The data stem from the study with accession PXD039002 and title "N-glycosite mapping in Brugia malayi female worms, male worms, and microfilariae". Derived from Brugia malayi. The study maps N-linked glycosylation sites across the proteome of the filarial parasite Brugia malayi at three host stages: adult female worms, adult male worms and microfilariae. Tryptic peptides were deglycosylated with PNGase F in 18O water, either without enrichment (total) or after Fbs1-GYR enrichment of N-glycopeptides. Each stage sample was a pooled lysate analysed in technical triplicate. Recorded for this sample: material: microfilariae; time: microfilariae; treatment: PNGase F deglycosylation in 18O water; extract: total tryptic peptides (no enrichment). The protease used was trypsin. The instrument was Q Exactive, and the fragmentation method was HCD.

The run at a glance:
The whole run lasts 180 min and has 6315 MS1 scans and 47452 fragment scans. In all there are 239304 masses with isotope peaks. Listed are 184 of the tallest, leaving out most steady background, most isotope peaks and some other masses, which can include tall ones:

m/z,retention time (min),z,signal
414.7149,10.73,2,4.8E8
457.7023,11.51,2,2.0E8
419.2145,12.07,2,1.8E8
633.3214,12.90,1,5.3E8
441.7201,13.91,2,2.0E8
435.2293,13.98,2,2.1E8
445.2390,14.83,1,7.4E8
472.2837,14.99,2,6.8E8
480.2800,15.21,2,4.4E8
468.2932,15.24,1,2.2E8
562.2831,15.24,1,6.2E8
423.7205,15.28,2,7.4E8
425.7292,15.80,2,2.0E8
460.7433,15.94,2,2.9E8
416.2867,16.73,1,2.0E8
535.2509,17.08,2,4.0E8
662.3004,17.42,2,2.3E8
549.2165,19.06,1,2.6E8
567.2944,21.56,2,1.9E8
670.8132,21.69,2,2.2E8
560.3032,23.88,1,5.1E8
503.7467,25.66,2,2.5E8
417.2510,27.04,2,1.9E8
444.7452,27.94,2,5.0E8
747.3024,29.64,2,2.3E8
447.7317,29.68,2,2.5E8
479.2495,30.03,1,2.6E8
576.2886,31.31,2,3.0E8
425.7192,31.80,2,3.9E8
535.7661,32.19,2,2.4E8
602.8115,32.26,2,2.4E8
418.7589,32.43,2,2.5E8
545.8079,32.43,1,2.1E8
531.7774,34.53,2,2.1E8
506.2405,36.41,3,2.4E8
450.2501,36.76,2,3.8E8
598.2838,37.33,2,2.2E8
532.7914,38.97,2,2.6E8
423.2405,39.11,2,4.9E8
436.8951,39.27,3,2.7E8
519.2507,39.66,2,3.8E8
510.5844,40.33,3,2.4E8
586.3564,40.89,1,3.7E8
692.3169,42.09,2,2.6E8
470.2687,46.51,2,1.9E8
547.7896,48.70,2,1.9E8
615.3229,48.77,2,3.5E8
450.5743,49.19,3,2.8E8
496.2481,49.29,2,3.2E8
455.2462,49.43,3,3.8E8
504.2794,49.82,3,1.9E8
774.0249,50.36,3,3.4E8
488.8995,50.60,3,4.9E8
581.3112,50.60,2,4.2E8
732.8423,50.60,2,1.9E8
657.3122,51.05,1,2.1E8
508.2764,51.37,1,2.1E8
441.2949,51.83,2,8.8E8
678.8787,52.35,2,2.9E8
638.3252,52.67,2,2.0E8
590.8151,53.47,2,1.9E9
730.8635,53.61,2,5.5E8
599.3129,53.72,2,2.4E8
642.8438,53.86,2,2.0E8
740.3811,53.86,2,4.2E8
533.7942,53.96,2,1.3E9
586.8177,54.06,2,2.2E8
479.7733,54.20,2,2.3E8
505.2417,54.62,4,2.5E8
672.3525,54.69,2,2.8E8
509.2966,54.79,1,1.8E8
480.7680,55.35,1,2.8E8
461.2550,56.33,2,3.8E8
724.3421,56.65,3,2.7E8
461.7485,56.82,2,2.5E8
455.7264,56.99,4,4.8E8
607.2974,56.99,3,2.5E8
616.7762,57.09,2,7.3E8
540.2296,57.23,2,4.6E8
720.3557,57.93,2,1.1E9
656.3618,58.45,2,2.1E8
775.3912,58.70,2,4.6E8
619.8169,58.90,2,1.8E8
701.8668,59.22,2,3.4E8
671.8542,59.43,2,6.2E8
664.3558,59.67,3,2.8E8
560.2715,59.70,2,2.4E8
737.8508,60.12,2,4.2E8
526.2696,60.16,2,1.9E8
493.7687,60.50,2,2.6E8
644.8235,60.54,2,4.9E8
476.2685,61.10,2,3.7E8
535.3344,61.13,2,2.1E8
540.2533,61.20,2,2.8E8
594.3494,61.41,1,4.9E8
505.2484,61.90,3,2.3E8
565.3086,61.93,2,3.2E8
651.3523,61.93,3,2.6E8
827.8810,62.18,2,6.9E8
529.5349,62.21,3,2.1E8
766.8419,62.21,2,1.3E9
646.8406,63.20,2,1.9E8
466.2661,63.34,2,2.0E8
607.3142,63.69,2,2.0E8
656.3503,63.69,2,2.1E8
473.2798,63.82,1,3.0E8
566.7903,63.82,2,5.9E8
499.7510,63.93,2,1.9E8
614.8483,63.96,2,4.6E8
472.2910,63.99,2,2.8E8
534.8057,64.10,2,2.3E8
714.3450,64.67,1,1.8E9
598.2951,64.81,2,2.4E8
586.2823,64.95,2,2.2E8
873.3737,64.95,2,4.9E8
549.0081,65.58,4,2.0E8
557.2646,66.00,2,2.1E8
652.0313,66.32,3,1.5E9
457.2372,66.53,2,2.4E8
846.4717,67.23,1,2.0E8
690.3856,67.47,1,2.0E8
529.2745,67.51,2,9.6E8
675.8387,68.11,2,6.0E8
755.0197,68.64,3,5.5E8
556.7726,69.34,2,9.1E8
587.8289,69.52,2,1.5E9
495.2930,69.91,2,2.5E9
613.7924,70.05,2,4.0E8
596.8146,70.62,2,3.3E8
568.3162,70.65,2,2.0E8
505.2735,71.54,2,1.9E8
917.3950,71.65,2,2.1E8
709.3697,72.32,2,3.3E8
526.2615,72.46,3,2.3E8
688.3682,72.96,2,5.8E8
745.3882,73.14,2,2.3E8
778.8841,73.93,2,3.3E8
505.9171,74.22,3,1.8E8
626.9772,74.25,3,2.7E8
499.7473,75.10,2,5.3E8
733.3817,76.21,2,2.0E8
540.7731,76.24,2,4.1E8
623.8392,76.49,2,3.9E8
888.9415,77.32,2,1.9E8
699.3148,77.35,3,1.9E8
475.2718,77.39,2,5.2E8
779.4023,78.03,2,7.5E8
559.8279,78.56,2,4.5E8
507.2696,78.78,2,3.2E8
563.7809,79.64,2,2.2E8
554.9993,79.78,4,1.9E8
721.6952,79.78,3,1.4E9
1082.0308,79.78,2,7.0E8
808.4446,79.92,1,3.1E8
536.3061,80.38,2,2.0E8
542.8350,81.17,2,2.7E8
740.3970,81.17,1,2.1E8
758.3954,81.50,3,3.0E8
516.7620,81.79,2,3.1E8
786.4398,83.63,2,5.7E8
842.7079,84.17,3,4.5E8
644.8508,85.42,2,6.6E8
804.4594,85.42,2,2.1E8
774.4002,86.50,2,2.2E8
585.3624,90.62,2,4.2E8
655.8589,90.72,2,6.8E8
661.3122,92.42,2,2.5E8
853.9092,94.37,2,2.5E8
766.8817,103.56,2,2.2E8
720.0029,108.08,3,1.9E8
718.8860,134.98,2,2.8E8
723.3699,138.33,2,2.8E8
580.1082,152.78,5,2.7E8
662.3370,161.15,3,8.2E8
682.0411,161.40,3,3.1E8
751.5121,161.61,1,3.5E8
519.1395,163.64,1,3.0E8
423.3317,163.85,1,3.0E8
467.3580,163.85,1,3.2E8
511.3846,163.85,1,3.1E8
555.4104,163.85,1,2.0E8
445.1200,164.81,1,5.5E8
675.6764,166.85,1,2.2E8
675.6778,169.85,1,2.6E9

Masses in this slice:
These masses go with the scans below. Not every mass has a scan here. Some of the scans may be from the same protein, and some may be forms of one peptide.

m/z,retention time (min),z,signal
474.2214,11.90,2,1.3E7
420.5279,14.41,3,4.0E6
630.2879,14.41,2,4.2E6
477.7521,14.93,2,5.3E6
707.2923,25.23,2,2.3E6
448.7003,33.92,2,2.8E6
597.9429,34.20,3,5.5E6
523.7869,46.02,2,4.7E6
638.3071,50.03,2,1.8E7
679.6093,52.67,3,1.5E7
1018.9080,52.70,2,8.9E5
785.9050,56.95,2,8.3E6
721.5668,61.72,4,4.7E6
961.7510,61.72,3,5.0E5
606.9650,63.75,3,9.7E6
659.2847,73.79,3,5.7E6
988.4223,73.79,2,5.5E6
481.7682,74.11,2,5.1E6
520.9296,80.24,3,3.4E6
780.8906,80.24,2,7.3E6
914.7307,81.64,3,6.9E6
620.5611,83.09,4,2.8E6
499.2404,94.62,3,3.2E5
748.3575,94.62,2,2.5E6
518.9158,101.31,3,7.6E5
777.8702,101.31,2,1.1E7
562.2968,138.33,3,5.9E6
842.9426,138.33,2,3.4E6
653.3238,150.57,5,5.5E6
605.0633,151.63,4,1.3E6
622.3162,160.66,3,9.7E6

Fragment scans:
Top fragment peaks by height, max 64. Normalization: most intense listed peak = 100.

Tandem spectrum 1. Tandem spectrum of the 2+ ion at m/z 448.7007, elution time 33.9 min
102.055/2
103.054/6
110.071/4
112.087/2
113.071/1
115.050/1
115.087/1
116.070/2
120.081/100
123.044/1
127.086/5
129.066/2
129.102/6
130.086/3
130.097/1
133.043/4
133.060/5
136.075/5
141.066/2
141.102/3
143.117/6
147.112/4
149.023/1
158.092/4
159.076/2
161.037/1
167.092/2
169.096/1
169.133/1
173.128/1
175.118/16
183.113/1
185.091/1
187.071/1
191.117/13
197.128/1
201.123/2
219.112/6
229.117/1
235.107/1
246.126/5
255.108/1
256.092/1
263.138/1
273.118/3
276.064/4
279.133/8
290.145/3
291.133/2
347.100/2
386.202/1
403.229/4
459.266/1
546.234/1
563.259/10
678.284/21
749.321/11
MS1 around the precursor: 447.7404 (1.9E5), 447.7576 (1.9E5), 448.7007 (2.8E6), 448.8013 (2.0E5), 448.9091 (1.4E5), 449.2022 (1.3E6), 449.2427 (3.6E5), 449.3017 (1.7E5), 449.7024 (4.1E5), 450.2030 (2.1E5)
Fragment matches: imm(R-NH3) at 112.087, imm(F) at 120.081, imm(C(cam)) at 133.043, y1-NH3 at 158.092, internal-AD-CO at 159.076, y1 at 175.118, internal-AD at 187.071, a2 at 191.117, internal-ID-CO at 201.123, b2 at 219.112, internal-ID at 229.117, y2-NH3 at 273.118, internal-DC(cam) at 276.064, y2 at 290.145, internal-ADC(cam) at 347.100, y3-NH3 at 386.202, y3 at 403.229, y4-NH3 at 546.234, y4 at 563.259, y5 at 678.284, y6 at 749.321
Possible peptides:
  FADC(cam)IDR [99%]

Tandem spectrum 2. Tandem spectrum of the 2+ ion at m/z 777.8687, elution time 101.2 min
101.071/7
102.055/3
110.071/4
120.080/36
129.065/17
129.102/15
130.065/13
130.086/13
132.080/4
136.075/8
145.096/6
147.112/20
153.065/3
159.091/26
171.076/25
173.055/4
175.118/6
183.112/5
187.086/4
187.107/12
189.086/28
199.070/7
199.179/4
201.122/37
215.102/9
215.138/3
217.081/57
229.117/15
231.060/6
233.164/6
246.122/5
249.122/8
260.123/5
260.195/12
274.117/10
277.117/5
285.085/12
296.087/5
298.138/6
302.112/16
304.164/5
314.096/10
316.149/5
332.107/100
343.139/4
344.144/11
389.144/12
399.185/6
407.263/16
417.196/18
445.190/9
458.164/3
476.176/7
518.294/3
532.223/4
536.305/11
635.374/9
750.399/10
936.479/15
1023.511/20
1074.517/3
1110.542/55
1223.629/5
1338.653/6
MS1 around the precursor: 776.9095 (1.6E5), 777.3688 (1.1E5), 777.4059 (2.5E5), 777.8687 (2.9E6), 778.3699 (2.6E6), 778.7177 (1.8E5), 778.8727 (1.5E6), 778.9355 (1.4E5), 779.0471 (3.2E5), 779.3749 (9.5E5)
Fragment matches: imm(E) at 102.055, imm(F) at 120.080, y1-H2O at 129.102, y1-NH3 at 130.086, y1 at 147.112, imm(W) at 159.091, internal-IS-H2O at 183.112, internal-DV-CO at 187.107, a2 at 189.086, b2-H2O at 199.070, internal-IS at 201.122, internal-DV at 215.102, b2 at 217.081, internal-DI at 229.117, internal-DD at 231.060, internal-SW-CO at 246.122, internal-EF-CO at 249.122, y2 at 260.195, internal-SW at 274.117, internal-EF at 277.117, internal-DIS-H2O at 298.138, internal-WD at 302.112, b3-H2O at 314.096, internal-DIS at 316.149, b3 at 332.107, internal-DDI at 344.144, internal-SWD at 389.144, y3 at 407.263, a4 at 417.196, b4 at 445.190, internal-SSWD at 476.176, y4-H2O at 518.294, b5 at 532.223, y4 at 536.305, y5 at 635.374, y6 at 750.399, y7 at 936.479, y8 at 1023.511, y9 at 1110.542, y10 at 1223.629, y11 at 1338.653
Possible peptides:
  TDDISSWDVEFLK [99%]

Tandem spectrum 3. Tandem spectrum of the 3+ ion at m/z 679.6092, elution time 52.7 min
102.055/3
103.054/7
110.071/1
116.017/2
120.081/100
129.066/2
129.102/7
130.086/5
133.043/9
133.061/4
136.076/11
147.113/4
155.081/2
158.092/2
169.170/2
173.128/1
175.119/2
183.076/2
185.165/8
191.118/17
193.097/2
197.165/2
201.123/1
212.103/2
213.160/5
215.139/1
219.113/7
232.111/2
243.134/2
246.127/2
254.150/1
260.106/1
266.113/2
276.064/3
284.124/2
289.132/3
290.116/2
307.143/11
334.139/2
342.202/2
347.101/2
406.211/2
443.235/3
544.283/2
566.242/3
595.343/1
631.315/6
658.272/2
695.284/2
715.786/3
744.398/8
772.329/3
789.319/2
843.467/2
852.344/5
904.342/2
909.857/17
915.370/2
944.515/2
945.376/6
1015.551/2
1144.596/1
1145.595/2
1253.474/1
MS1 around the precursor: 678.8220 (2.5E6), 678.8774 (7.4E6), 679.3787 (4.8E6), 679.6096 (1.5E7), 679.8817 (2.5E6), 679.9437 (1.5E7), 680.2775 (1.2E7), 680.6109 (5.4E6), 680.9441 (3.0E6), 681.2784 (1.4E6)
Fragment matches: imm(E) at 102.055, imm(F) at 120.081, y1-H2O at 129.102, y1-NH3 at 130.086, imm(C(cam)) at 133.043, imm(Y) at 136.076, y1 at 147.113, a2 at 191.118, b2 at 219.113, internal-C(cam)V-CO at 232.111, internal-C(cam)V at 260.106, internal-DC(cam) at 276.064, y2-H2O at 289.132, y2-NH3 at 290.116, y2 at 307.143, b3 at 334.139, internal-ADC(cam) at 347.101, y3 at 406.211, y4 at 566.242, y10^2 at 658.272, y5 at 695.284, y11^2 at 715.786, y12^2 at 772.329, y13^2 at 852.344, y14^2 at 909.857, y7 at 915.370, y15^2 at 945.376
Possible peptides:
  FADC(cam)IDREDGYEC(cam)VC(cam)K [99%]
Further peaks fit a co-eluting peptide: VLEATVISTGPGGR, 2+, precursor 678.88. Ions: y1 at 175.119, b2 at 213.160, b3 at 342.202, y5 at 443.235, y6 at 544.283, y7 at 631.315, y8 at 744.398, y9 at 843.467, y10 at 944.515, y11 at 1015.551, y12 at 1144.596

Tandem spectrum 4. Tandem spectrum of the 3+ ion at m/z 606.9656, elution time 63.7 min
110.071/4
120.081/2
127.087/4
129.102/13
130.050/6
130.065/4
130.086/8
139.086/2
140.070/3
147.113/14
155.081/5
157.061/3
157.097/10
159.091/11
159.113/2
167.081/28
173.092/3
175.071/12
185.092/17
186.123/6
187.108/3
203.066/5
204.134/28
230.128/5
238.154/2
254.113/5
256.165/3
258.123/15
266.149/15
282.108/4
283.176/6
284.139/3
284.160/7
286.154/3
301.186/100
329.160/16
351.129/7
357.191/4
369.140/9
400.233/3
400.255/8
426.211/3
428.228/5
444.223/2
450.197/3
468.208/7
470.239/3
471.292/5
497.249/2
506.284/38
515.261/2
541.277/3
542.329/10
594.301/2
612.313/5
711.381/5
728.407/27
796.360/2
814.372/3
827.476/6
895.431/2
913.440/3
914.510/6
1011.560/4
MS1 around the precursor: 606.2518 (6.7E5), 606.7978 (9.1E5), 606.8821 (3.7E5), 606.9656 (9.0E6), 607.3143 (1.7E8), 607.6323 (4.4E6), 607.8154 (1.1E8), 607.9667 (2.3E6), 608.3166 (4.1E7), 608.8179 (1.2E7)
Fragment matches: imm(H) at 110.071, imm(F) at 120.081
Possible peptides:
  ETLSC(cam)GVGFLHEGTGVR [60%]
Further peaks fit a co-eluting peptide: DSPSVWAAVPGK, 2+, precursor 607.32. Ions: y1 at 147.113, b2 at 203.066, y2 at 204.134, y3 at 301.186, y4 at 400.255, y5 at 471.292, y6 at 542.329, y7 at 728.407, b8 at 814.372, y8 at 827.476, b9 at 913.440, y9 at 914.510, y10 at 1011.560

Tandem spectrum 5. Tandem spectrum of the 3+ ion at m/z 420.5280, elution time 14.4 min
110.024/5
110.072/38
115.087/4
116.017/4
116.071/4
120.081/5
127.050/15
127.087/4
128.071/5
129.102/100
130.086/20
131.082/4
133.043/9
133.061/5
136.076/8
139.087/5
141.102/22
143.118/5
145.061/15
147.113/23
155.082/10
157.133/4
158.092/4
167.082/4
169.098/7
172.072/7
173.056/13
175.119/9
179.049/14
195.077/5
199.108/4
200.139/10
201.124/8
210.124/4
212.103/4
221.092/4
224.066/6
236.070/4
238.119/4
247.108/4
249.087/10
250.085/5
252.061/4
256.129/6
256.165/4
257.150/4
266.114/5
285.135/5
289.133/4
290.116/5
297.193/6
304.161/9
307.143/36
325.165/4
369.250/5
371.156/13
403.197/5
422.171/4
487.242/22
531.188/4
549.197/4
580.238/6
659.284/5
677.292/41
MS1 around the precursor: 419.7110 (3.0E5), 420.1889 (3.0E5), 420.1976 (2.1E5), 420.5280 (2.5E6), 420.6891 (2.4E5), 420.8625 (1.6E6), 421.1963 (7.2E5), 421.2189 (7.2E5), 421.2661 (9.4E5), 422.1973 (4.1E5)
Fragment matches: y1-H2O at 129.102, y1-NH3 at 130.086, imm(C(cam)) at 133.043, a2 at 145.061, y1 at 147.113, b2 at 173.056, internal-PGT-H2O at 238.119, internal-PGT at 256.129, y2-H2O at 289.133, y2-NH3 at 290.116, internal-PAK at 297.193, y2 at 307.143, y9^3 at 325.165, internal-PGTD at 371.156, y7^2 at 403.197, y3 at 422.171, y9^2 at 487.242, internal-PGTDC(cam) at 531.188, y5 at 580.238, y6-H2O at 659.284, y6 at 677.292
Possible peptides:
  DGNPAKPGTDC(cam)K [99%]

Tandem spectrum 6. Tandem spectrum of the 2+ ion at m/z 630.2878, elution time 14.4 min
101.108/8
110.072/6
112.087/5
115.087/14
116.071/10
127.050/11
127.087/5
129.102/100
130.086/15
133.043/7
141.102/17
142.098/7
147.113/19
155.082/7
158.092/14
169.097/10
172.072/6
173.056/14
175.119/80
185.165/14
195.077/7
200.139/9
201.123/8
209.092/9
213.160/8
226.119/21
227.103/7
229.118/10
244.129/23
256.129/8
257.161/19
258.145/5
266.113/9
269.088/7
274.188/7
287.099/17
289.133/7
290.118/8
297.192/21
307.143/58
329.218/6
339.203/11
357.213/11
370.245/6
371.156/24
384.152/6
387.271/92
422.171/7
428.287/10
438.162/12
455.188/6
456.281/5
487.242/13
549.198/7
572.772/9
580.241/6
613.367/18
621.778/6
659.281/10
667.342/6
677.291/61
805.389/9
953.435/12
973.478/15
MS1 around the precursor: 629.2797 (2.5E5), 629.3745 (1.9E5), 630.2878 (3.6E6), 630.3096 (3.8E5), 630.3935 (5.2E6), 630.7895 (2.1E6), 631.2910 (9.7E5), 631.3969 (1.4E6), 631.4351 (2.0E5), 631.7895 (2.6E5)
The same neutral mass as scan 5, at another charge and at about the same time. Recurring here: scan 5's b2, y1, y2, y3, y5, y6 and y9^2.
Fragment matches: imm(K) at 101.108, y1-H2O at 129.102, y1-NH3 at 130.086, imm(C(cam)) at 133.043, y1 at 147.113, b2 at 173.056, internal-PGT at 256.129, b3-H2O at 269.088, b3 at 287.099, y2-H2O at 289.133, y2-NH3 at 290.118, internal-PAK at 297.192, y2 at 307.143, internal-PGTD at 371.156, b4 at 384.152, y3 at 422.171, b5-NH3 at 438.162, b5 at 455.188, y9^2 at 487.242, y11^2 at 572.772, y5 at 580.241, prec-NH3^2 at 621.778, y6-H2O at 659.281, y6 at 677.291, y7 at 805.389, b10 at 953.435, y9 at 973.478
Possible peptides:
  DGNPAKPGTDC(cam)K [99%]

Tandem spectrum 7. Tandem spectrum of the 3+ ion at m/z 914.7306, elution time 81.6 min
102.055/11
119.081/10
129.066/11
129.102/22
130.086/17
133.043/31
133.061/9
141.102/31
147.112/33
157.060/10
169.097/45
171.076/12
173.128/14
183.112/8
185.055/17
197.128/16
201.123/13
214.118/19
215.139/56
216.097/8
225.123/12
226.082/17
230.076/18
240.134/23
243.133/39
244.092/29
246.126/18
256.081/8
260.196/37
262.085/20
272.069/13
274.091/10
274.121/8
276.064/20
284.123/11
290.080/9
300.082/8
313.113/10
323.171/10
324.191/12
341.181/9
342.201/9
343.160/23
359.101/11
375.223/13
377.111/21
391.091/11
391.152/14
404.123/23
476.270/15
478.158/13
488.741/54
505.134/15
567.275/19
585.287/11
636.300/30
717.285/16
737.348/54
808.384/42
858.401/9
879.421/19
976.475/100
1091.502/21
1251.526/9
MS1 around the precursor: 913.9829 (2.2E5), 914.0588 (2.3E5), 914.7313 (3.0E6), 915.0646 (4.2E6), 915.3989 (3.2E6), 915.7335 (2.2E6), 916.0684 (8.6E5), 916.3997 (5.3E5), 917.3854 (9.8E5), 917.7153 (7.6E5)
Fragment matches: a1 at 102.055, y1-H2O at 129.102, y1-NH3 at 130.086, imm(C(cam)) at 133.043, internal-PA-CO at 141.102, y1 at 147.112, internal-PA at 169.097, internal-SL-CO at 173.128, internal-SL-H2O at 183.112, internal-SL at 201.123, internal-VN at 214.118, a2 at 215.139, internal-NE-CO at 216.097, b2-H2O at 225.123, internal-NE-H2O at 226.082, internal-ND at 230.076, internal-PAA at 240.134, b2 at 243.133, internal-NE at 244.092, internal-C(cam)L-CO at 246.126, y2 at 260.196, internal-TC(cam) at 262.085, internal-EC(cam)-H2O at 272.069, internal-C(cam)L at 274.121, internal-DC(cam) at 276.064, internal-DPA at 284.123, internal-EC(cam) at 290.080, b3-H2O at 324.191, internal-PAAT at 341.181, b3 at 342.201, internal-VNE at 343.160, internal-C(cam)TD-H2O at 359.101, y3 at 375.223, internal-C(cam)TD at 377.111, internal-DC(cam)D at 391.091, internal-NEC(cam) at 404.123, y4 at 476.270, internal-TC(cam)TD at 478.158, y9^2 at 488.741, internal-NDC(cam)D at 505.134, b5-H2O at 567.275, b5 at 585.287, y5 at 636.300, y6 at 737.348, y7 at 808.384, b7 at 858.401, y8 at 879.421, y9 at 976.475, y10 at 1091.502, y11 at 1251.526
Possible peptides:
  ELVNEC(cam)LN(deam)SSLNDC(cam)DPAATC(cam)TDLK with an M+2 precursor [45%]
  ELVNEC(cam)LNSSLN(deam)DC(cam)DPAATC(cam)TDLK with an M+2 precursor [45%]

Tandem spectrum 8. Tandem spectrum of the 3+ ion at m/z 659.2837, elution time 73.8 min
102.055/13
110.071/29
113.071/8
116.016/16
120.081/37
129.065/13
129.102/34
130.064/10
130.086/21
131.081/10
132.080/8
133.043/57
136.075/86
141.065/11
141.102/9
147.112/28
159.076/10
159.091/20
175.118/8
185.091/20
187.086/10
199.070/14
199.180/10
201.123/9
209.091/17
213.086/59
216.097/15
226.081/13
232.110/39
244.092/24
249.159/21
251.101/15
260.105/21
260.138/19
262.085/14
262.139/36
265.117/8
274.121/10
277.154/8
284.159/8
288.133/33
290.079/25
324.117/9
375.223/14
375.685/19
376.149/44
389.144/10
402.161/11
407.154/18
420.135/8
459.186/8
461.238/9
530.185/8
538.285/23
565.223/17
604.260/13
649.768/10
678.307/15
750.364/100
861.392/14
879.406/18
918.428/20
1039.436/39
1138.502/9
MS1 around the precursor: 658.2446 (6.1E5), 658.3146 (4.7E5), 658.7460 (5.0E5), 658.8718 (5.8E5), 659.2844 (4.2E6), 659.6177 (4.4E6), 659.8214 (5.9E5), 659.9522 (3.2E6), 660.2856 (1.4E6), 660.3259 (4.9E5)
Fragment matches: imm(E) at 102.055, y1-H2O at 129.102, y1-NH3 at 130.086, a2 at 131.081, imm(C(cam)) at 133.043, imm(Y) at 136.075, b2-H2O at 141.065, y1 at 147.112, b2 at 159.076, y2 at 262.139, y3 at 375.223, y6^2 at 375.685, internal-PDY at 376.149, internal-VC(cam)E at 389.144, b4 at 402.161, internal-NEY at 407.154, internal-C(cam)VC(cam) at 420.135, y4 at 538.285, b5 at 565.223, internal-PDYID at 604.260, y10^2 at 649.768, b6 at 678.307, y6 at 750.364, y7-H2O at 861.392, y7 at 879.406, y8 at 1039.436, y9 at 1138.502
Possible peptides:
  GTNEYIC(cam)VC(cam)EPDYIDK [99%]

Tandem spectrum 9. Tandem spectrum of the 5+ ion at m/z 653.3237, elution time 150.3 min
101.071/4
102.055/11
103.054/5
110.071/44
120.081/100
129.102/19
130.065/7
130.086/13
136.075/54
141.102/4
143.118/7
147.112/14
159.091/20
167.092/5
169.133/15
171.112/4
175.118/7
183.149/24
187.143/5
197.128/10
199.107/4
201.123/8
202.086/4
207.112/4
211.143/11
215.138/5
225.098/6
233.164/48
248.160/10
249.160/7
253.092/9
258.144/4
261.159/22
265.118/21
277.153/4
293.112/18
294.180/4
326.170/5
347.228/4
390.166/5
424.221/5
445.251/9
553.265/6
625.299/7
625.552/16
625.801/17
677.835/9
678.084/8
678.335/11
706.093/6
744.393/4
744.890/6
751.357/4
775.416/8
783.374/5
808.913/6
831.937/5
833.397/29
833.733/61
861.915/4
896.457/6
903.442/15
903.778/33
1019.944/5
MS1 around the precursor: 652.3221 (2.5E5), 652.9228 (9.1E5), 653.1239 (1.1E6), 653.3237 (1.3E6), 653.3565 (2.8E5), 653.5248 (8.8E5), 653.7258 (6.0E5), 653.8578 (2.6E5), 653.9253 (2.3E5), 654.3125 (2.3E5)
Fragment matches: imm(E) at 102.055, imm(H) at 110.071, imm(F) at 120.081, y1-H2O at 129.102, y1-NH3 at 130.086, imm(Y) at 136.075, y1 at 147.112, internal-PV-CO at 169.133, internal-PL-CO at 183.149, internal-PV at 197.128, internal-VT at 201.123, internal-PL at 211.143, internal-SH at 225.098, a2 at 233.164, y2 at 248.160, internal-LY-CO at 249.160, internal-DH at 253.092, b2 at 261.159, internal-YE-CO at 265.118, internal-LY at 277.153, internal-YE at 293.112, internal-PVE at 326.170, y3 at 347.228, internal-YEP at 390.166, b3 at 424.221, b4 at 553.265, y13-H2O^2 at 783.374, y21^3 at 833.397, y21^3+i at 833.733, y23^3 at 903.442, y23^3+i at 903.778
Possible peptides:
  FLYEPLPVESHLDHC(cam)LHDHFNAEIVTK with an M+2 precursor [80%]
  FLYEPLPVESHLDHC(cam)LHDHFN(deam)AEIVTK with an M+1 precursor [10%]
A deamidated peptide is hard to tell from a heavier isotope of the unmodified one.

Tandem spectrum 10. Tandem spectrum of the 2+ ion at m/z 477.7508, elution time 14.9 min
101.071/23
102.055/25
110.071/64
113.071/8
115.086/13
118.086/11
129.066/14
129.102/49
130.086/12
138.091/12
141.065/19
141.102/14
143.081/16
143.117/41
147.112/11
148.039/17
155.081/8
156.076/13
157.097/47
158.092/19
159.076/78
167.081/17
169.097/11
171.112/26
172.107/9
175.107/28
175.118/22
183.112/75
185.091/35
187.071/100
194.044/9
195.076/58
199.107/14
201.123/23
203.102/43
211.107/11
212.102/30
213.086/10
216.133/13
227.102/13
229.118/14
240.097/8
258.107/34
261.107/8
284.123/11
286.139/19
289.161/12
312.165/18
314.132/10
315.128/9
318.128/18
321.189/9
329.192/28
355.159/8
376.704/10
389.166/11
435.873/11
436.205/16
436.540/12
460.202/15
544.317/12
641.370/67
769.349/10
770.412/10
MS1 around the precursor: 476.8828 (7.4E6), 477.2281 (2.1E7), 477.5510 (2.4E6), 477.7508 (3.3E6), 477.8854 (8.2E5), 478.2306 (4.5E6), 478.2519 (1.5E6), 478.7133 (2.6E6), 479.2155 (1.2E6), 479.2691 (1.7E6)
Fragment matches: imm(E) at 102.055, a2 at 157.097, y1-NH3 at 158.092, b2-H2O at 167.081, y1 at 175.118, b2 at 185.091, a3 at 286.139, y3-NH3 at 312.165, b3 at 314.132, y6^2 at 321.189, y3 at 329.192, y7-H2O^2 at 376.704, y5 at 544.317, y6 at 641.370, y7 at 770.412
Possible peptides:
  SPEPSKPGR [90%]

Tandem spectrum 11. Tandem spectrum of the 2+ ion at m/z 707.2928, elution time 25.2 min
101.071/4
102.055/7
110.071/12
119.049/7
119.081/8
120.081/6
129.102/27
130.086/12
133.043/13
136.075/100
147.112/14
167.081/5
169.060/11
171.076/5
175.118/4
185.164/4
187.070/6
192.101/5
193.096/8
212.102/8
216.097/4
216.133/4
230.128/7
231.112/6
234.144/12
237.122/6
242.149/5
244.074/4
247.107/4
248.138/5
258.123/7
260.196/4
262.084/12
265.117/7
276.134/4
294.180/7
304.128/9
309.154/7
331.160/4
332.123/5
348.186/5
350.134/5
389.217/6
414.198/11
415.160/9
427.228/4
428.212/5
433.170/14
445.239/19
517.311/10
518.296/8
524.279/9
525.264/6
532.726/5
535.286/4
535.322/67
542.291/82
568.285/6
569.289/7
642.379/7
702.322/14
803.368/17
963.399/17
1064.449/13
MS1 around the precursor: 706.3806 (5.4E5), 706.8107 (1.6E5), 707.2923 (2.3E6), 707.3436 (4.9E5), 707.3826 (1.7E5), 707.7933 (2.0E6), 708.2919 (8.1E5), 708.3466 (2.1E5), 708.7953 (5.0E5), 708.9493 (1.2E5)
Fragment matches: a1 at 102.055, y1-H2O at 129.102, y1-NH3 at 130.086, imm(C(cam)) at 133.043, imm(Y) at 136.075, y1 at 147.112, b2-H2O at 169.060, b2 at 187.070, internal-PN at 212.102, y2-H2O at 216.133, y2 at 234.144, internal-YT-CO at 237.122, internal-TC(cam)-H2O at 244.074, internal-YT-H2O at 247.107, internal-TC(cam) at 262.084, internal-YT at 265.117, internal-PPN at 309.154, y3-NH3 at 331.160, b3-H2O at 332.123, y3 at 348.186, b3 at 350.134, y4-H2O at 427.228, y4-NH3 at 428.212, b4-H2O at 433.170, y4 at 445.239, y5-H2O at 524.279, y5-NH3 at 525.264, y9^2 at 532.726, y5 at 542.291, y6 at 702.322, y7 at 803.368, y8 at 963.399, y9 at 1064.449
Possible peptides:
  EGYTC(cam)TC(cam)PPNSK [99%]

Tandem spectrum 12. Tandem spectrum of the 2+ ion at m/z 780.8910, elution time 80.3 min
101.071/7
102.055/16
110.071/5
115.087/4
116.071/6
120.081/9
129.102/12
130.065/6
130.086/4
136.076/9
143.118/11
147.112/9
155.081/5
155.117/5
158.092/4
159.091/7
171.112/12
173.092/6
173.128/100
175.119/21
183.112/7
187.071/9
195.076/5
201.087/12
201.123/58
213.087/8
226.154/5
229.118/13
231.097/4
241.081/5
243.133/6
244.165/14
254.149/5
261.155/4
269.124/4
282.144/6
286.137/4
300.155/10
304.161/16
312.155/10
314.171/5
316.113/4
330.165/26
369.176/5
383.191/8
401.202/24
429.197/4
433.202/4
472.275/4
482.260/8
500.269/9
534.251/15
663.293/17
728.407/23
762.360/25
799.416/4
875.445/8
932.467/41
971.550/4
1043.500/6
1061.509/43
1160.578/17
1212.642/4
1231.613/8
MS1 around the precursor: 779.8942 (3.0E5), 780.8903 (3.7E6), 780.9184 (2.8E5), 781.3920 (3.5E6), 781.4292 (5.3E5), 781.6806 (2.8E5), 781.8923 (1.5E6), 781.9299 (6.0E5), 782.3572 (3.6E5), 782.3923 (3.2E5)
Fragment matches: imm(E) at 102.055, internal-AV-CO at 143.118, y1-NH3 at 158.092, internal-AV at 171.112, internal-EA-CO at 173.092, a2 at 173.128, y1 at 175.119, b2-H2O at 183.112, internal-EG at 187.071, internal-EA at 201.087, b2 at 201.123, internal-ET-H2O at 213.087, internal-VE at 229.118, internal-ET at 231.097, internal-LE at 243.133, internal-EAV-H2O at 282.144, internal-VEG at 286.137, internal-EAV at 300.155, y2 at 304.161, b3-H2O at 312.155, internal-LEA at 314.171, b3 at 330.165, b4-H2O at 383.191, b4 at 401.202, internal-EAVE at 429.197, y3 at 433.202, a5 at 472.275, b5-H2O at 482.260, b5 at 500.269, y4 at 534.251, y5 at 663.293, y6 at 762.360, b8 at 799.416, y7 at 875.445, y8 at 932.467, y9-H2O at 1043.500, y9 at 1061.509, y10 at 1160.578, y11 at 1231.613
Possible peptides:
  SLEAVEGLVETEER [99%]

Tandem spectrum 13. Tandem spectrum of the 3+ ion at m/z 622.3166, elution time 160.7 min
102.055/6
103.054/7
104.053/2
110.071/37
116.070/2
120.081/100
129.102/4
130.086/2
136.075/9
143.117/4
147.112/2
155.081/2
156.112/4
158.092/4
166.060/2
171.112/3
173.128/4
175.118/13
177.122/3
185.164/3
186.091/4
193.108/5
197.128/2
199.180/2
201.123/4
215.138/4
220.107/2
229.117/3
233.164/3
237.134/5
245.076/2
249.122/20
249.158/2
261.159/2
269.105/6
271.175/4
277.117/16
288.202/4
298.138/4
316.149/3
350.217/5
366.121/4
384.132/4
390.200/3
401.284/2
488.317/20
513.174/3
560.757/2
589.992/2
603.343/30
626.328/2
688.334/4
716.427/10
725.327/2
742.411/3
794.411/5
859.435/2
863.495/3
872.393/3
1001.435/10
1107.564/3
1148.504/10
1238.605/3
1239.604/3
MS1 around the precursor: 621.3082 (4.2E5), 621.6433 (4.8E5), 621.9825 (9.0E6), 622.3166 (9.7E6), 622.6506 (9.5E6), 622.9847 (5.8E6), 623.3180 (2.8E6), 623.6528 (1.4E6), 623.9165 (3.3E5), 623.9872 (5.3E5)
Fragment matches: imm(E) at 102.055, imm(M) at 104.053, imm(H) at 110.071, imm(F) at 120.081, y1-NH3 at 158.092, internal-SL-CO at 173.128, y1 at 175.118, internal-SL at 201.123, internal-ID at 229.117, internal-FI-CO at 233.164, internal-VH at 237.134, internal-DE at 245.076, a2 at 249.122, internal-FI at 261.159, internal-HM at 269.105, y2-NH3 at 271.175, b2 at 277.117, y2 at 288.202, internal-IDS-H2O at 298.138, internal-IDS at 316.149, internal-IVH at 350.217, internal-HMD at 384.132, b3 at 390.200, y3 at 401.284, y4 at 488.317, internal-HMDE at 513.174, y5 at 603.343, b5 at 626.328, y11^2 at 688.334, y6 at 716.427, y13^2 at 794.411, y7 at 863.495, b7 at 872.393, b8 at 1001.435, y9 at 1107.564, b9 at 1148.504, y10 at 1238.605, y10+i at 1239.604
Possible peptides:
  FEIVHMDEFIDSLLR with an M+1 precursor [99%]

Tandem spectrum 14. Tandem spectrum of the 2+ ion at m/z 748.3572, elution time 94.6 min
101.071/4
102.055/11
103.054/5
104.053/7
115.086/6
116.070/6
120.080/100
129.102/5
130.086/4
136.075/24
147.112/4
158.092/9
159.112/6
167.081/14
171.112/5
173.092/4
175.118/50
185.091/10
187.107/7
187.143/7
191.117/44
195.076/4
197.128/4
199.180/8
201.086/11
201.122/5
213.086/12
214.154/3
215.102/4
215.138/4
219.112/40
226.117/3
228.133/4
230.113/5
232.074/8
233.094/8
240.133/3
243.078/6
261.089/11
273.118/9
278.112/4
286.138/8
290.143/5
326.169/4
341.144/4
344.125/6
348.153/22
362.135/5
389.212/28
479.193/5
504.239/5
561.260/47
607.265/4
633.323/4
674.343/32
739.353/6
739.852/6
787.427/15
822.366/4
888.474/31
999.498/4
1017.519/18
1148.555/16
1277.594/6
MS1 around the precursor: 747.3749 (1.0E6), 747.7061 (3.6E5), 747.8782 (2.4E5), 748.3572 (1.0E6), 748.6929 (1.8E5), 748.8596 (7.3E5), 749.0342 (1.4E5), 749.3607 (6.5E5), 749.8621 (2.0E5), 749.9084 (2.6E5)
Fragment matches: imm(E) at 102.055, imm(M) at 104.053, imm(F) at 120.080, y1-NH3 at 158.092, internal-LG at 171.112, internal-AE-CO at 173.092, y1 at 175.118, internal-DV-CO at 187.107, internal-TL-CO at 187.143, a2 at 191.117, internal-TL-H2O at 197.128, internal-AE at 201.086, internal-DV at 215.102, internal-TL at 215.138, b2 at 219.112, internal-EM-CO at 233.094, internal-EM-H2O at 243.078, internal-EM at 261.089, y2-NH3 at 273.118, internal-LGD at 286.138, y2 at 290.143, internal-MET-H2O at 344.125, b3 at 348.153, internal-MET at 362.135, y3 at 389.212, b4 at 479.193, y4 at 504.239, y5 at 561.260, y6 at 674.343, prec-H2O^2 at 739.353, prec-H2O^2+i at 739.852, y7 at 787.427, b7 at 822.366, y8 at 888.474, y9-H2O at 999.498, y9 at 1017.519, y10 at 1148.555, y11 at 1277.594
Possible peptides:
  FAEMETLLGDVDR [99%]

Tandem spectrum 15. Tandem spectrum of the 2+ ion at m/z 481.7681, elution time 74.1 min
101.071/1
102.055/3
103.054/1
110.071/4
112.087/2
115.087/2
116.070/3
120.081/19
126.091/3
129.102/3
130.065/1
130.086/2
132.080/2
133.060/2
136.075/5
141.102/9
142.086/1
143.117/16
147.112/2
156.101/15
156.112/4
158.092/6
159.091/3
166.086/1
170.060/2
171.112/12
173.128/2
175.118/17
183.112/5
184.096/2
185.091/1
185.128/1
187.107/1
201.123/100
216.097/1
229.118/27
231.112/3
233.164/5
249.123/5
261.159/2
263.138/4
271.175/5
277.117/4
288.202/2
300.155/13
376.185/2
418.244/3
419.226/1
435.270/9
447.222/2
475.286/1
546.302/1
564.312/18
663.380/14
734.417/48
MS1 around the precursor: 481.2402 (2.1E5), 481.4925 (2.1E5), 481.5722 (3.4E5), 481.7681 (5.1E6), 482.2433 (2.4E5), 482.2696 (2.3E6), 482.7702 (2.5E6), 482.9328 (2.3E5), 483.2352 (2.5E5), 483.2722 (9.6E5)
Fragment matches: imm(E) at 102.055, imm(R-NH3) at 112.087, imm(F) at 120.081, internal-AV-CO at 143.117, y1-NH3 at 158.092, internal-AV at 171.112, y1 at 175.118, internal-IA at 185.128, a2 at 201.123, b2 at 229.118, internal-FI-CO at 233.164, internal-EF-CO at 249.123, internal-FI at 261.159, y2-NH3 at 271.175, internal-EF at 277.117, y2 at 288.202, b3 at 300.155, internal-VEF at 376.185, y3-NH3 at 418.244, y3 at 435.270, internal-AVEF at 447.222, y4-H2O at 546.302, y4 at 564.312, y5 at 663.380, y6 at 734.417
Possible peptides:
  DIAVEFIR [99%]

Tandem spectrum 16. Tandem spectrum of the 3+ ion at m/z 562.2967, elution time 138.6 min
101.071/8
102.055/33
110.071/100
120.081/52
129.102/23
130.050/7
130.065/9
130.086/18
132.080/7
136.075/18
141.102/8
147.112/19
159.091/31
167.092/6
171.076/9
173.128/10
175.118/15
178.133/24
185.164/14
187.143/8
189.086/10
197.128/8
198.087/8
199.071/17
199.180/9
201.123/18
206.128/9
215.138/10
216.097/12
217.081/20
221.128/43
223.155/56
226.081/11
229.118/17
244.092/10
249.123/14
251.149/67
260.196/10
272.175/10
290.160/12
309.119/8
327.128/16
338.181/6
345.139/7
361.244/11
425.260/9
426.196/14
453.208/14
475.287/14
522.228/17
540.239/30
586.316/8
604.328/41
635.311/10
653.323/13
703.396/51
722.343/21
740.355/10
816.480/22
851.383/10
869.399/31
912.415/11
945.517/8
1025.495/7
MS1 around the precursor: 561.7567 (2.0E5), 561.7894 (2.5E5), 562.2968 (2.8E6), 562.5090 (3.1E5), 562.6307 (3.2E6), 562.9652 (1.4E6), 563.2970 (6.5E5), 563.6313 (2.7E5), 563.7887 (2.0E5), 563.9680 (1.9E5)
Fragment matches: imm(E) at 102.055, imm(H) at 110.071, y1-H2O at 129.102, y1-NH3 at 130.086, y1 at 147.112, internal-LS-CO at 173.128, internal-TL-CO at 187.143, internal-SE-CO at 189.086, internal-TL-H2O at 197.128, internal-NT-H2O at 198.087, internal-SE-H2O at 199.071, internal-LS at 201.123, internal-TL at 215.138, internal-NT at 216.097, internal-SE at 217.081, a2 at 223.155, internal-EN-H2O at 226.081, internal-VE at 229.118, internal-EN at 244.092, b2 at 251.149, y2 at 260.196, internal-ENT-H2O at 327.128, b3 at 338.181, internal-ENT at 345.139, y3 at 361.244, b8-H2O^2 at 426.196, b4 at 453.208, y4 at 475.287, b5-H2O at 522.228, b5 at 540.239, y5-H2O at 586.316, y5 at 604.328, b6-H2O at 635.311, b6 at 653.323, y6 at 703.396, b7-H2O at 722.343, b7 at 740.355, y7 at 816.480, b8-H2O at 851.383, b8 at 869.399, y8 at 945.517
Possible peptides:
  HLSDSLSELVENTLK [99%]

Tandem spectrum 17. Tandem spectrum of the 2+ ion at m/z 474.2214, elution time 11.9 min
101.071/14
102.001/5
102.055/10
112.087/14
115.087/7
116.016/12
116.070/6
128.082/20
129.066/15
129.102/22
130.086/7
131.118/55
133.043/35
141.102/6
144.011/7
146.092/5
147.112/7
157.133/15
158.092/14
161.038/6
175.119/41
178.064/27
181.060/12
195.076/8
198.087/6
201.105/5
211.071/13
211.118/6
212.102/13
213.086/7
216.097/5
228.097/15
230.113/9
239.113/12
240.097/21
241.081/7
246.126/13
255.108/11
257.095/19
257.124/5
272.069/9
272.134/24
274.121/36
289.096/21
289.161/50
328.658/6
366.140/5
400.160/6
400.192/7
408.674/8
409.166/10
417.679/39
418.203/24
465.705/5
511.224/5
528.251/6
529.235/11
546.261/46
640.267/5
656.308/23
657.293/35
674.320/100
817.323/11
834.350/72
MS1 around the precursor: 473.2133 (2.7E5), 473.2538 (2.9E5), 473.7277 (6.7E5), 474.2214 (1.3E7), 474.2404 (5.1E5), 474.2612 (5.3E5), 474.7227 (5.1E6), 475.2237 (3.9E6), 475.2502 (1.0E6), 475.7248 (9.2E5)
Fragment matches: imm(Q) at 101.071, imm(E) at 102.055, imm(R-NH3) at 112.087, imm(C(cam)) at 133.043, y1-NH3 at 158.092, y1 at 175.119, a2 at 246.126, internal-QQ at 257.124, y2-NH3 at 272.134, b2 at 274.121, internal-C(cam)Q at 289.096, y2 at 289.161, y5-H2O^2 at 328.658, y3-H2O at 400.192, y6-H2O^2 at 408.674, y6-NH3^2 at 409.166, y6^2 at 417.679, y3 at 418.203, prec-NH3^2 at 465.705, y4-H2O at 528.251, y4-NH3 at 529.235, y4 at 546.261, y5-H2O at 656.308, y5-NH3 at 657.293, y5 at 674.320, y6-NH3 at 817.323, y6 at 834.350
Possible peptides:
  IC(cam)QQENR [99%]

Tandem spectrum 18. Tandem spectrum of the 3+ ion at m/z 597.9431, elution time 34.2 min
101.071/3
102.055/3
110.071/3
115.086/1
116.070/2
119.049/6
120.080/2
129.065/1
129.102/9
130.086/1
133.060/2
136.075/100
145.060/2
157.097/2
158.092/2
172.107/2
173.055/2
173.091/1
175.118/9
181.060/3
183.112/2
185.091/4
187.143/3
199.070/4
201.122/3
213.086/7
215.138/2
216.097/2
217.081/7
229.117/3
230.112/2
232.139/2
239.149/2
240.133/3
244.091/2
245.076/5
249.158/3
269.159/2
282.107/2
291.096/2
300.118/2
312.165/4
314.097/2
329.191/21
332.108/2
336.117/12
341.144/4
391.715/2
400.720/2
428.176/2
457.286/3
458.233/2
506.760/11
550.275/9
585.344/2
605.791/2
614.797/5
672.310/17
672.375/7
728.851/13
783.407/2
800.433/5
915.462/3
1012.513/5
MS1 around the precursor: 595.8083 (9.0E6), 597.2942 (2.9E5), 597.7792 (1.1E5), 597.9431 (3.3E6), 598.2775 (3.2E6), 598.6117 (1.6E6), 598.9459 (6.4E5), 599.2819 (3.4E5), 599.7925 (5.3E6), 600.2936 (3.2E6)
Fragment matches: imm(Q) at 101.071, imm(E) at 102.055, imm(Y) at 136.075, a2 at 145.060, internal-SP-CO at 157.097, y1-NH3 at 158.092, b2 at 173.055, y1 at 175.118, internal-SP at 185.091, internal-ES-H2O at 199.070, internal-ID-CO at 201.122, internal-PD at 213.086, internal-QS at 216.097, internal-ES at 217.081, internal-ID at 229.117, y2 at 232.139, internal-DQ at 244.091, internal-DE at 245.076, internal-SPD-H2O at 282.107, internal-SPD at 300.118, y3-NH3 at 312.165, internal-DES-H2O at 314.097, y3 at 329.191, internal-DES at 332.108, b3 at 336.117, internal-PDQ at 341.144, y7-H2O^2 at 391.715, y7^2 at 400.720, internal-SPDQ at 428.176, y4 at 457.286, y8^2 at 458.233, y9^2 at 506.760, y10^2 at 550.275, y5 at 585.344, y11-H2O^2 at 605.791, y11^2 at 614.797, y12^2 at 672.310, y6 at 672.375, y13^2 at 728.851, y7-NH3 at 783.407, y7 at 800.433, y8 at 915.462, y9 at 1012.513
Possible peptides:
  DGYIDESPDQSQKPGR [99%]

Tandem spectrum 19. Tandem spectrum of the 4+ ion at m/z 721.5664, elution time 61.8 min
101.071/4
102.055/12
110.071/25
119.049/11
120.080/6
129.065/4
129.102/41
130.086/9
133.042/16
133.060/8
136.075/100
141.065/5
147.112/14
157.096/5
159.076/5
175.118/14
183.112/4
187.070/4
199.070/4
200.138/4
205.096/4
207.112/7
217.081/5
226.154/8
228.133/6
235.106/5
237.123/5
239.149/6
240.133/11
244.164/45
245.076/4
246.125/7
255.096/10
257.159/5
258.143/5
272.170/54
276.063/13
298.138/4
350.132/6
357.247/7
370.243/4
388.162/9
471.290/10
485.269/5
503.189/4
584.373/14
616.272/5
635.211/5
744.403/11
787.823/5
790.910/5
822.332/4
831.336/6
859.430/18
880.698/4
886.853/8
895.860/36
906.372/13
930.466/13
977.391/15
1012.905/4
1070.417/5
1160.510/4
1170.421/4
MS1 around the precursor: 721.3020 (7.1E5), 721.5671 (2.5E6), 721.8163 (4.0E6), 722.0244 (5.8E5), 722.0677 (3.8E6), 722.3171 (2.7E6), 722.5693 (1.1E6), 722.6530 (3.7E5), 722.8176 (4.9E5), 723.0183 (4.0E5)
Fragment matches: imm(Q) at 101.071, imm(E) at 102.055, imm(H) at 110.071, b2-H2O^2 at 120.080, y1-H2O at 129.102, y1-NH3 at 130.086, imm(C(cam)) at 133.042, imm(Y) at 136.075, y1 at 147.112, internal-EG-CO at 159.076, internal-EG at 187.070, internal-SE-H2O at 199.070, internal-IN-CO at 200.138, internal-YA-CO at 207.112, internal-SE at 217.081, y2-H2O at 226.154, internal-IN at 228.133, internal-YA at 235.106, b2-H2O at 239.149, b2-NH3 at 240.133, y2 at 244.164, internal-DE at 245.076, b2 at 257.159, internal-N(deam)C(cam) at 276.063, internal-YAD at 350.132, y3 at 357.247, b3 at 370.243, internal-C(cam)IN at 388.162, y4 at 471.290, b4 at 485.269, internal-DC(cam)IN at 503.189, y5 at 584.373, y6 at 744.403, y7 at 859.430, y8 at 930.466, b10 at 1160.510
Possible peptides:
  KQIDEC(cam)SEGIHN(deam)C(cam)SEYADC(cam)INLPK with an M+2 precursor [85%]

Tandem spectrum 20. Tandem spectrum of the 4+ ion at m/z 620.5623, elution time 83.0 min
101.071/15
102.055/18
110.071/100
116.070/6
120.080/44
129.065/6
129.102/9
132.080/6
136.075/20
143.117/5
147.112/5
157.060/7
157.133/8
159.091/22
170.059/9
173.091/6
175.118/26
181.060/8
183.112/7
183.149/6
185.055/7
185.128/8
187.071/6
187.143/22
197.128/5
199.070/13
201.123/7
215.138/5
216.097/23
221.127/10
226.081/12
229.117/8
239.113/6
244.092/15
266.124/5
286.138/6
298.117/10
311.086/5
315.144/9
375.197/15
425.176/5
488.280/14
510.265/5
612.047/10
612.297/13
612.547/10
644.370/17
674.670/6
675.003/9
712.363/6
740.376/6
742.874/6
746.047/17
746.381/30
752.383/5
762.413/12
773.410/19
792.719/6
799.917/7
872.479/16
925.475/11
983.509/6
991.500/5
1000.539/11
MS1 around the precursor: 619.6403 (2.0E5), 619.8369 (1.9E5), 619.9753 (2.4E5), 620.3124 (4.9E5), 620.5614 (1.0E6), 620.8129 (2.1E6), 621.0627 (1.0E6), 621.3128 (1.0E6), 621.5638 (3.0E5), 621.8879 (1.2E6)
Fragment matches: imm(Q) at 101.071, imm(E) at 102.055, imm(H) at 110.071, imm(F) at 120.080, internal-LA-CO at 157.133, internal-AT at 173.091, y1 at 175.118, internal-LA at 185.128, internal-DA at 187.071, internal-TL-CO at 187.143, internal-TL-H2O at 197.128, internal-LD-CO at 201.123, internal-TL at 215.138, a2 at 216.097, b2-H2O at 226.081, internal-LD at 229.117, internal-TH at 239.113, b2 at 244.092, internal-HQ at 266.124, internal-VEG at 286.138, y3 at 375.197, internal-DATH at 425.176, y4 at 488.280, y6 at 644.370, y18^3 at 674.670, y18^3+i at 675.003, y19^3 at 712.363, y13^2 at 742.874, y20^3 at 746.047, y20^3+i at 746.381, y7 at 773.410, y8 at 872.479, y9-NH3 at 983.509, y9 at 1000.539
Possible peptides:
  NETLDATHLAEFHQVEGVIAER [99%]

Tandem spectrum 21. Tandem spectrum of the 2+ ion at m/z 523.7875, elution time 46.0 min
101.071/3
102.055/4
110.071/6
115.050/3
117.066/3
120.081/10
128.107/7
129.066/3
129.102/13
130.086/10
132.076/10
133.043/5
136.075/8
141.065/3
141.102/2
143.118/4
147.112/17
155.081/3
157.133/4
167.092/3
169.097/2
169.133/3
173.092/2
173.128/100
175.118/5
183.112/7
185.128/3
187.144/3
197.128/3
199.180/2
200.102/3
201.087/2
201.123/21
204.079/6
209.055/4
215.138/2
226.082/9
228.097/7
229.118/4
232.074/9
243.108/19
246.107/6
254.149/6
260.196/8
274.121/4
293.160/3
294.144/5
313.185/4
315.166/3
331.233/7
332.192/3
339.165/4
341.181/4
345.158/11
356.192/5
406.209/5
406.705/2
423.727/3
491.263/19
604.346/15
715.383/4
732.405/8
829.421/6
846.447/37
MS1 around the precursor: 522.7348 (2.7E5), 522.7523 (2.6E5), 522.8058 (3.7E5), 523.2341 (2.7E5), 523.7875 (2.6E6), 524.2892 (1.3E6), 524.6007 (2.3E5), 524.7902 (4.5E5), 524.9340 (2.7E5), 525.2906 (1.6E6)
Fragment matches: imm(Q) at 101.071, y1-H2O at 129.102, y1-NH3 at 130.086, imm(C(cam)) at 133.043, y1 at 147.112, internal-AL-CO at 157.133, a2 at 173.128, b2-H2O at 183.112, internal-AL at 185.128, b2 at 201.123, internal-C(cam)A-CO at 204.079, internal-C(cam)A at 232.074, internal-NQ at 243.108, y2 at 260.196, internal-IC(cam) at 274.121, b3 at 315.166, y3 at 331.233, internal-IC(cam)A at 345.158, internal-LNQ at 356.192, y7^2 at 423.727, y4 at 491.263, y5 at 604.346, y6-NH3 at 715.383, y6 at 732.405, y7-NH3 at 829.421, y7 at 846.447
Possible peptides:
  SLNQIC(cam)ALK [99%]

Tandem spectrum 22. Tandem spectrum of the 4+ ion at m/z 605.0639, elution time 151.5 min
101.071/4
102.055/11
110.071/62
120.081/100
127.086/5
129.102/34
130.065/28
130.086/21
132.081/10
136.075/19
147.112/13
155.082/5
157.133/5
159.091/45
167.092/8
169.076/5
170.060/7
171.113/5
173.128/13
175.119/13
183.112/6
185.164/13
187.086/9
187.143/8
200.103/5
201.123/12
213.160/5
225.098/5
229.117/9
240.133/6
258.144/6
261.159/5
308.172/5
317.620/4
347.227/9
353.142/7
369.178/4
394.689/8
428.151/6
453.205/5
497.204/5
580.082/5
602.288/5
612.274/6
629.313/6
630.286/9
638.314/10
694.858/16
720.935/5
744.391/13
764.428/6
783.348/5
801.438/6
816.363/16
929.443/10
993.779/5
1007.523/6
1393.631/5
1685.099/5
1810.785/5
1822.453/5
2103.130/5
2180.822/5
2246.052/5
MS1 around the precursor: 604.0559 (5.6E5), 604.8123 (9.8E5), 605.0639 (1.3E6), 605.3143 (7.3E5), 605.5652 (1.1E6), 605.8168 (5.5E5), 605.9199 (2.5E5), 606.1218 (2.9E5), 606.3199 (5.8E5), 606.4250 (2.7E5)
Fragment matches: imm(E) at 102.055, imm(H) at 110.071, imm(F) at 120.081, y1-H2O at 129.102, y1-NH3 at 130.086, y1 at 147.112, imm(W) at 159.091, internal-IG at 171.113, internal-SI-CO at 173.128, internal-SI-H2O at 183.112, internal-LV-CO at 185.164, internal-SI at 201.123, internal-LV at 213.160, internal-HS at 225.098, b2-H2O at 240.133, b2 at 258.144, internal-LF at 261.159, y3 at 347.227, b3-H2O at 369.178, a5 at 602.288, b5-H2O at 612.274, y12-H2O^2 at 629.313, b5 at 630.286, y12^2 at 638.314, y13^2 at 694.858, y14^2 at 744.391, b6 at 816.363, b7 at 929.443
Possible peptides:
  KEEGWWLVIGDHSSNALFSIK with an M+1 precursor [90%]

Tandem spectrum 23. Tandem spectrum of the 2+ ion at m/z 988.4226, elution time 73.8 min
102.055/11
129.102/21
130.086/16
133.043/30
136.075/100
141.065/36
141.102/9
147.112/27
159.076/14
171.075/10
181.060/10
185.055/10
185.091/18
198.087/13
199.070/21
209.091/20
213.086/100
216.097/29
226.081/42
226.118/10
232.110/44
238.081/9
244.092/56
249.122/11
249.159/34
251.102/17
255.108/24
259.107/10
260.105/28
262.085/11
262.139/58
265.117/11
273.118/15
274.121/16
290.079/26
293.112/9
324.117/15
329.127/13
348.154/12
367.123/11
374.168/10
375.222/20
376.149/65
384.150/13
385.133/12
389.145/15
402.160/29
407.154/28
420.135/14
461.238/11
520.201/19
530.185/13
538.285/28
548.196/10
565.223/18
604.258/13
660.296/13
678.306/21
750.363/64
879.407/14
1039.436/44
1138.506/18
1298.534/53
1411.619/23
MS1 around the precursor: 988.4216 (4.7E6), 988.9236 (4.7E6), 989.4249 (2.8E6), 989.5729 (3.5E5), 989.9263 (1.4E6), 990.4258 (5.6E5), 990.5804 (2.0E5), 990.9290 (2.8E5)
The same neutral mass as scan 8, in a different charge state and at about the same time. The peaks in common include scan 8's y1, y2, y3, y4, y6, y7, y8 and y9.
Fragment matches: imm(E) at 102.055, y1-H2O at 129.102, y1-NH3 at 130.086, imm(C(cam)) at 133.043, imm(Y) at 136.075, b2-H2O at 141.065, y1 at 147.112, b2 at 159.076, internal-PD-CO at 185.091, internal-TN-H2O at 198.087, internal-PD at 213.086, internal-TN at 216.097, internal-NE-H2O at 226.081, internal-C(cam)V-CO at 232.110, internal-NE at 244.092, b3-H2O at 255.108, internal-C(cam)V at 260.105, internal-C(cam)E-CO at 262.085, y2 at 262.139, internal-EY-CO at 265.117, b3 at 273.118, internal-IC(cam) at 274.121, internal-C(cam)E at 290.079, internal-EY at 293.112, a4 at 374.168, y3 at 375.222, internal-PDY at 376.149, b4-H2O at 384.150, b4-NH3 at 385.133, internal-VC(cam)E at 389.145, b4 at 402.160, internal-NEY at 407.154, internal-C(cam)VC(cam) at 420.135, y4 at 538.285, b5-NH3 at 548.196, b5 at 565.223, internal-PDYID at 604.258, b6-H2O at 660.296, b6 at 678.306, y6 at 750.363, y7 at 879.407, y8 at 1039.436, y9 at 1138.506, y10 at 1298.534, y11 at 1411.619
Possible peptides:
  GTNEYIC(cam)VC(cam)EPDYIDK [99%]

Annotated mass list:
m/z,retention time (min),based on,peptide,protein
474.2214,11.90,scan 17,IC(cam)QQENR,Bma-mup-4
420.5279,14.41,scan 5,DGNPAKPGTDC(cam)K,Bma-mup-4
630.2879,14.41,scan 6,DGNPAKPGTDC(cam)K,Bma-mup-4
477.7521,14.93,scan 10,SPEPSKPGR,Bma-mup-4
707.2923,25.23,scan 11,EGYTC(cam)TC(cam)PPNSK,Bma-mup-4
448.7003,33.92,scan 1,FADC(cam)IDR,Bma-mup-4
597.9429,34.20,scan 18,DGYIDESPDQSQKPGR,Bma-mup-4
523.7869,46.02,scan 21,SLNQIC(cam)ALK,Bma-mup-4
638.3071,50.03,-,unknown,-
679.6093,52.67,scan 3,FADC(cam)IDREDGYEC(cam)VC(cam)K,Bma-mup-4
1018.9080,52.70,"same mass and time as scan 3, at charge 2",FADC(cam)IDREDGYEC(cam)VC(cam)K,Bma-mup-4
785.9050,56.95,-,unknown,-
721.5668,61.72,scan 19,KQIDEC(cam)SEGIHN(deam)C(cam)SEYADC(cam)INLPK with an M+2 precursor,Bma-mup-4
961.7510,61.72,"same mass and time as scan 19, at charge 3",KQIDEC(cam)SEGIHN(deam)C(cam)SEYADC(cam)INLPK with an M+2 precursor,Bma-mup-4
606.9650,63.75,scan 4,ETLSC(cam)GVGFLHEGTGVR (uncertain),"Bma-snrp-200, if the peptide is right"
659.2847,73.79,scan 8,GTNEYIC(cam)VC(cam)EPDYIDK,Bma-mup-4
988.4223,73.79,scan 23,GTNEYIC(cam)VC(cam)EPDYIDK,Bma-mup-4
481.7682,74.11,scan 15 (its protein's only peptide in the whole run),DIAVEFIR,Bma-prp-38 (rests on one peptide)
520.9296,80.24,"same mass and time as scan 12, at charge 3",SLEAVEGLVETEER,phenylalanine--tRNA ligase (A0A1P6BGA4)
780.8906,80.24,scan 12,SLEAVEGLVETEER,phenylalanine--tRNA ligase (A0A1P6BGA4)
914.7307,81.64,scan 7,ELVNEC(cam)LN(deam)SSLNDC(cam)DPAATC(cam)TDLK with an M+2 precursor (uncertain),Bma-mup-4
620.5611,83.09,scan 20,NETLDATHLAEFHQVEGVIAER,phenylalanine--tRNA ligase (A0A1P6BGA4)
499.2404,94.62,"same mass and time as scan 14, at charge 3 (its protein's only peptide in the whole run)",FAEMETLLGDVDR,TPR_REGION domain-containing protein (A0A4E9FPB5) (rests on one peptide)
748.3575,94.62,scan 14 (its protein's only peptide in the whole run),FAEMETLLGDVDR,TPR_REGION domain-containing protein (A0A4E9FPB5) (rests on one peptide)
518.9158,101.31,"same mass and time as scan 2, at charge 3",TDDISSWDVEFLK,Bma-skr-2
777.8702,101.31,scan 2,TDDISSWDVEFLK,Bma-skr-2
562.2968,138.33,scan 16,HLSDSLSELVENTLK,Bma-snrp-200
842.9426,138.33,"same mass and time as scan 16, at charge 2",HLSDSLSELVENTLK,Bma-snrp-200
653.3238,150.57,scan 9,FLYEPLPVESHLDHC(cam)LHDHFNAEIVTK with an M+2 precursor (uncertain),Bma-snrp-200
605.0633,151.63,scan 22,KEEGWWLVIGDHSSNALFSIK with an M+1 precursor,Bma-snrp-200
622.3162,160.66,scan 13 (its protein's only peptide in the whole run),FEIVHMDEFIDSLLR with an M+1 precursor,Bma-prp-38 (rests on one peptide)

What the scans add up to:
- Scans 1, 3, 5, 6, 7, 8, 10, 11, 17, 18, 19, 21 and 23: 11 peptides of EGF-like domain containing protein (Bma-mup-4, A0A4E9F8X6). These scans cover residues 693-701, 897-912, 916-939, 1012-1018, 1037-1061, 1113-1148, 1179-1194 and 1199-1210 of its 1920 residues.
- Scans 9, 16 and 22: 3 peptides of U5 small nuclear ribonucleoprotein 200 kDa helicase (Bma-snrp-200, A0A0H5S2Y0). These scans cover residues 1731-1757, 1794-1808 and 2078-2098 of its 2158 residues. Scan 4 may belong here too.
- Scans 12 and 20: 2 peptides of phenylalanine--tRNA ligase (Bm13984, A0A1P6BGA4). These scans cover residues 128-141 and 442-463 of its 581 residues.
- Scans 13 and 15: 2 peptides of Pre-mRNA-splicing factor 38 (Bma-prp-38, A0A4E9FD79). These scans cover residues 85-92 and 139-153 of its 291 residues.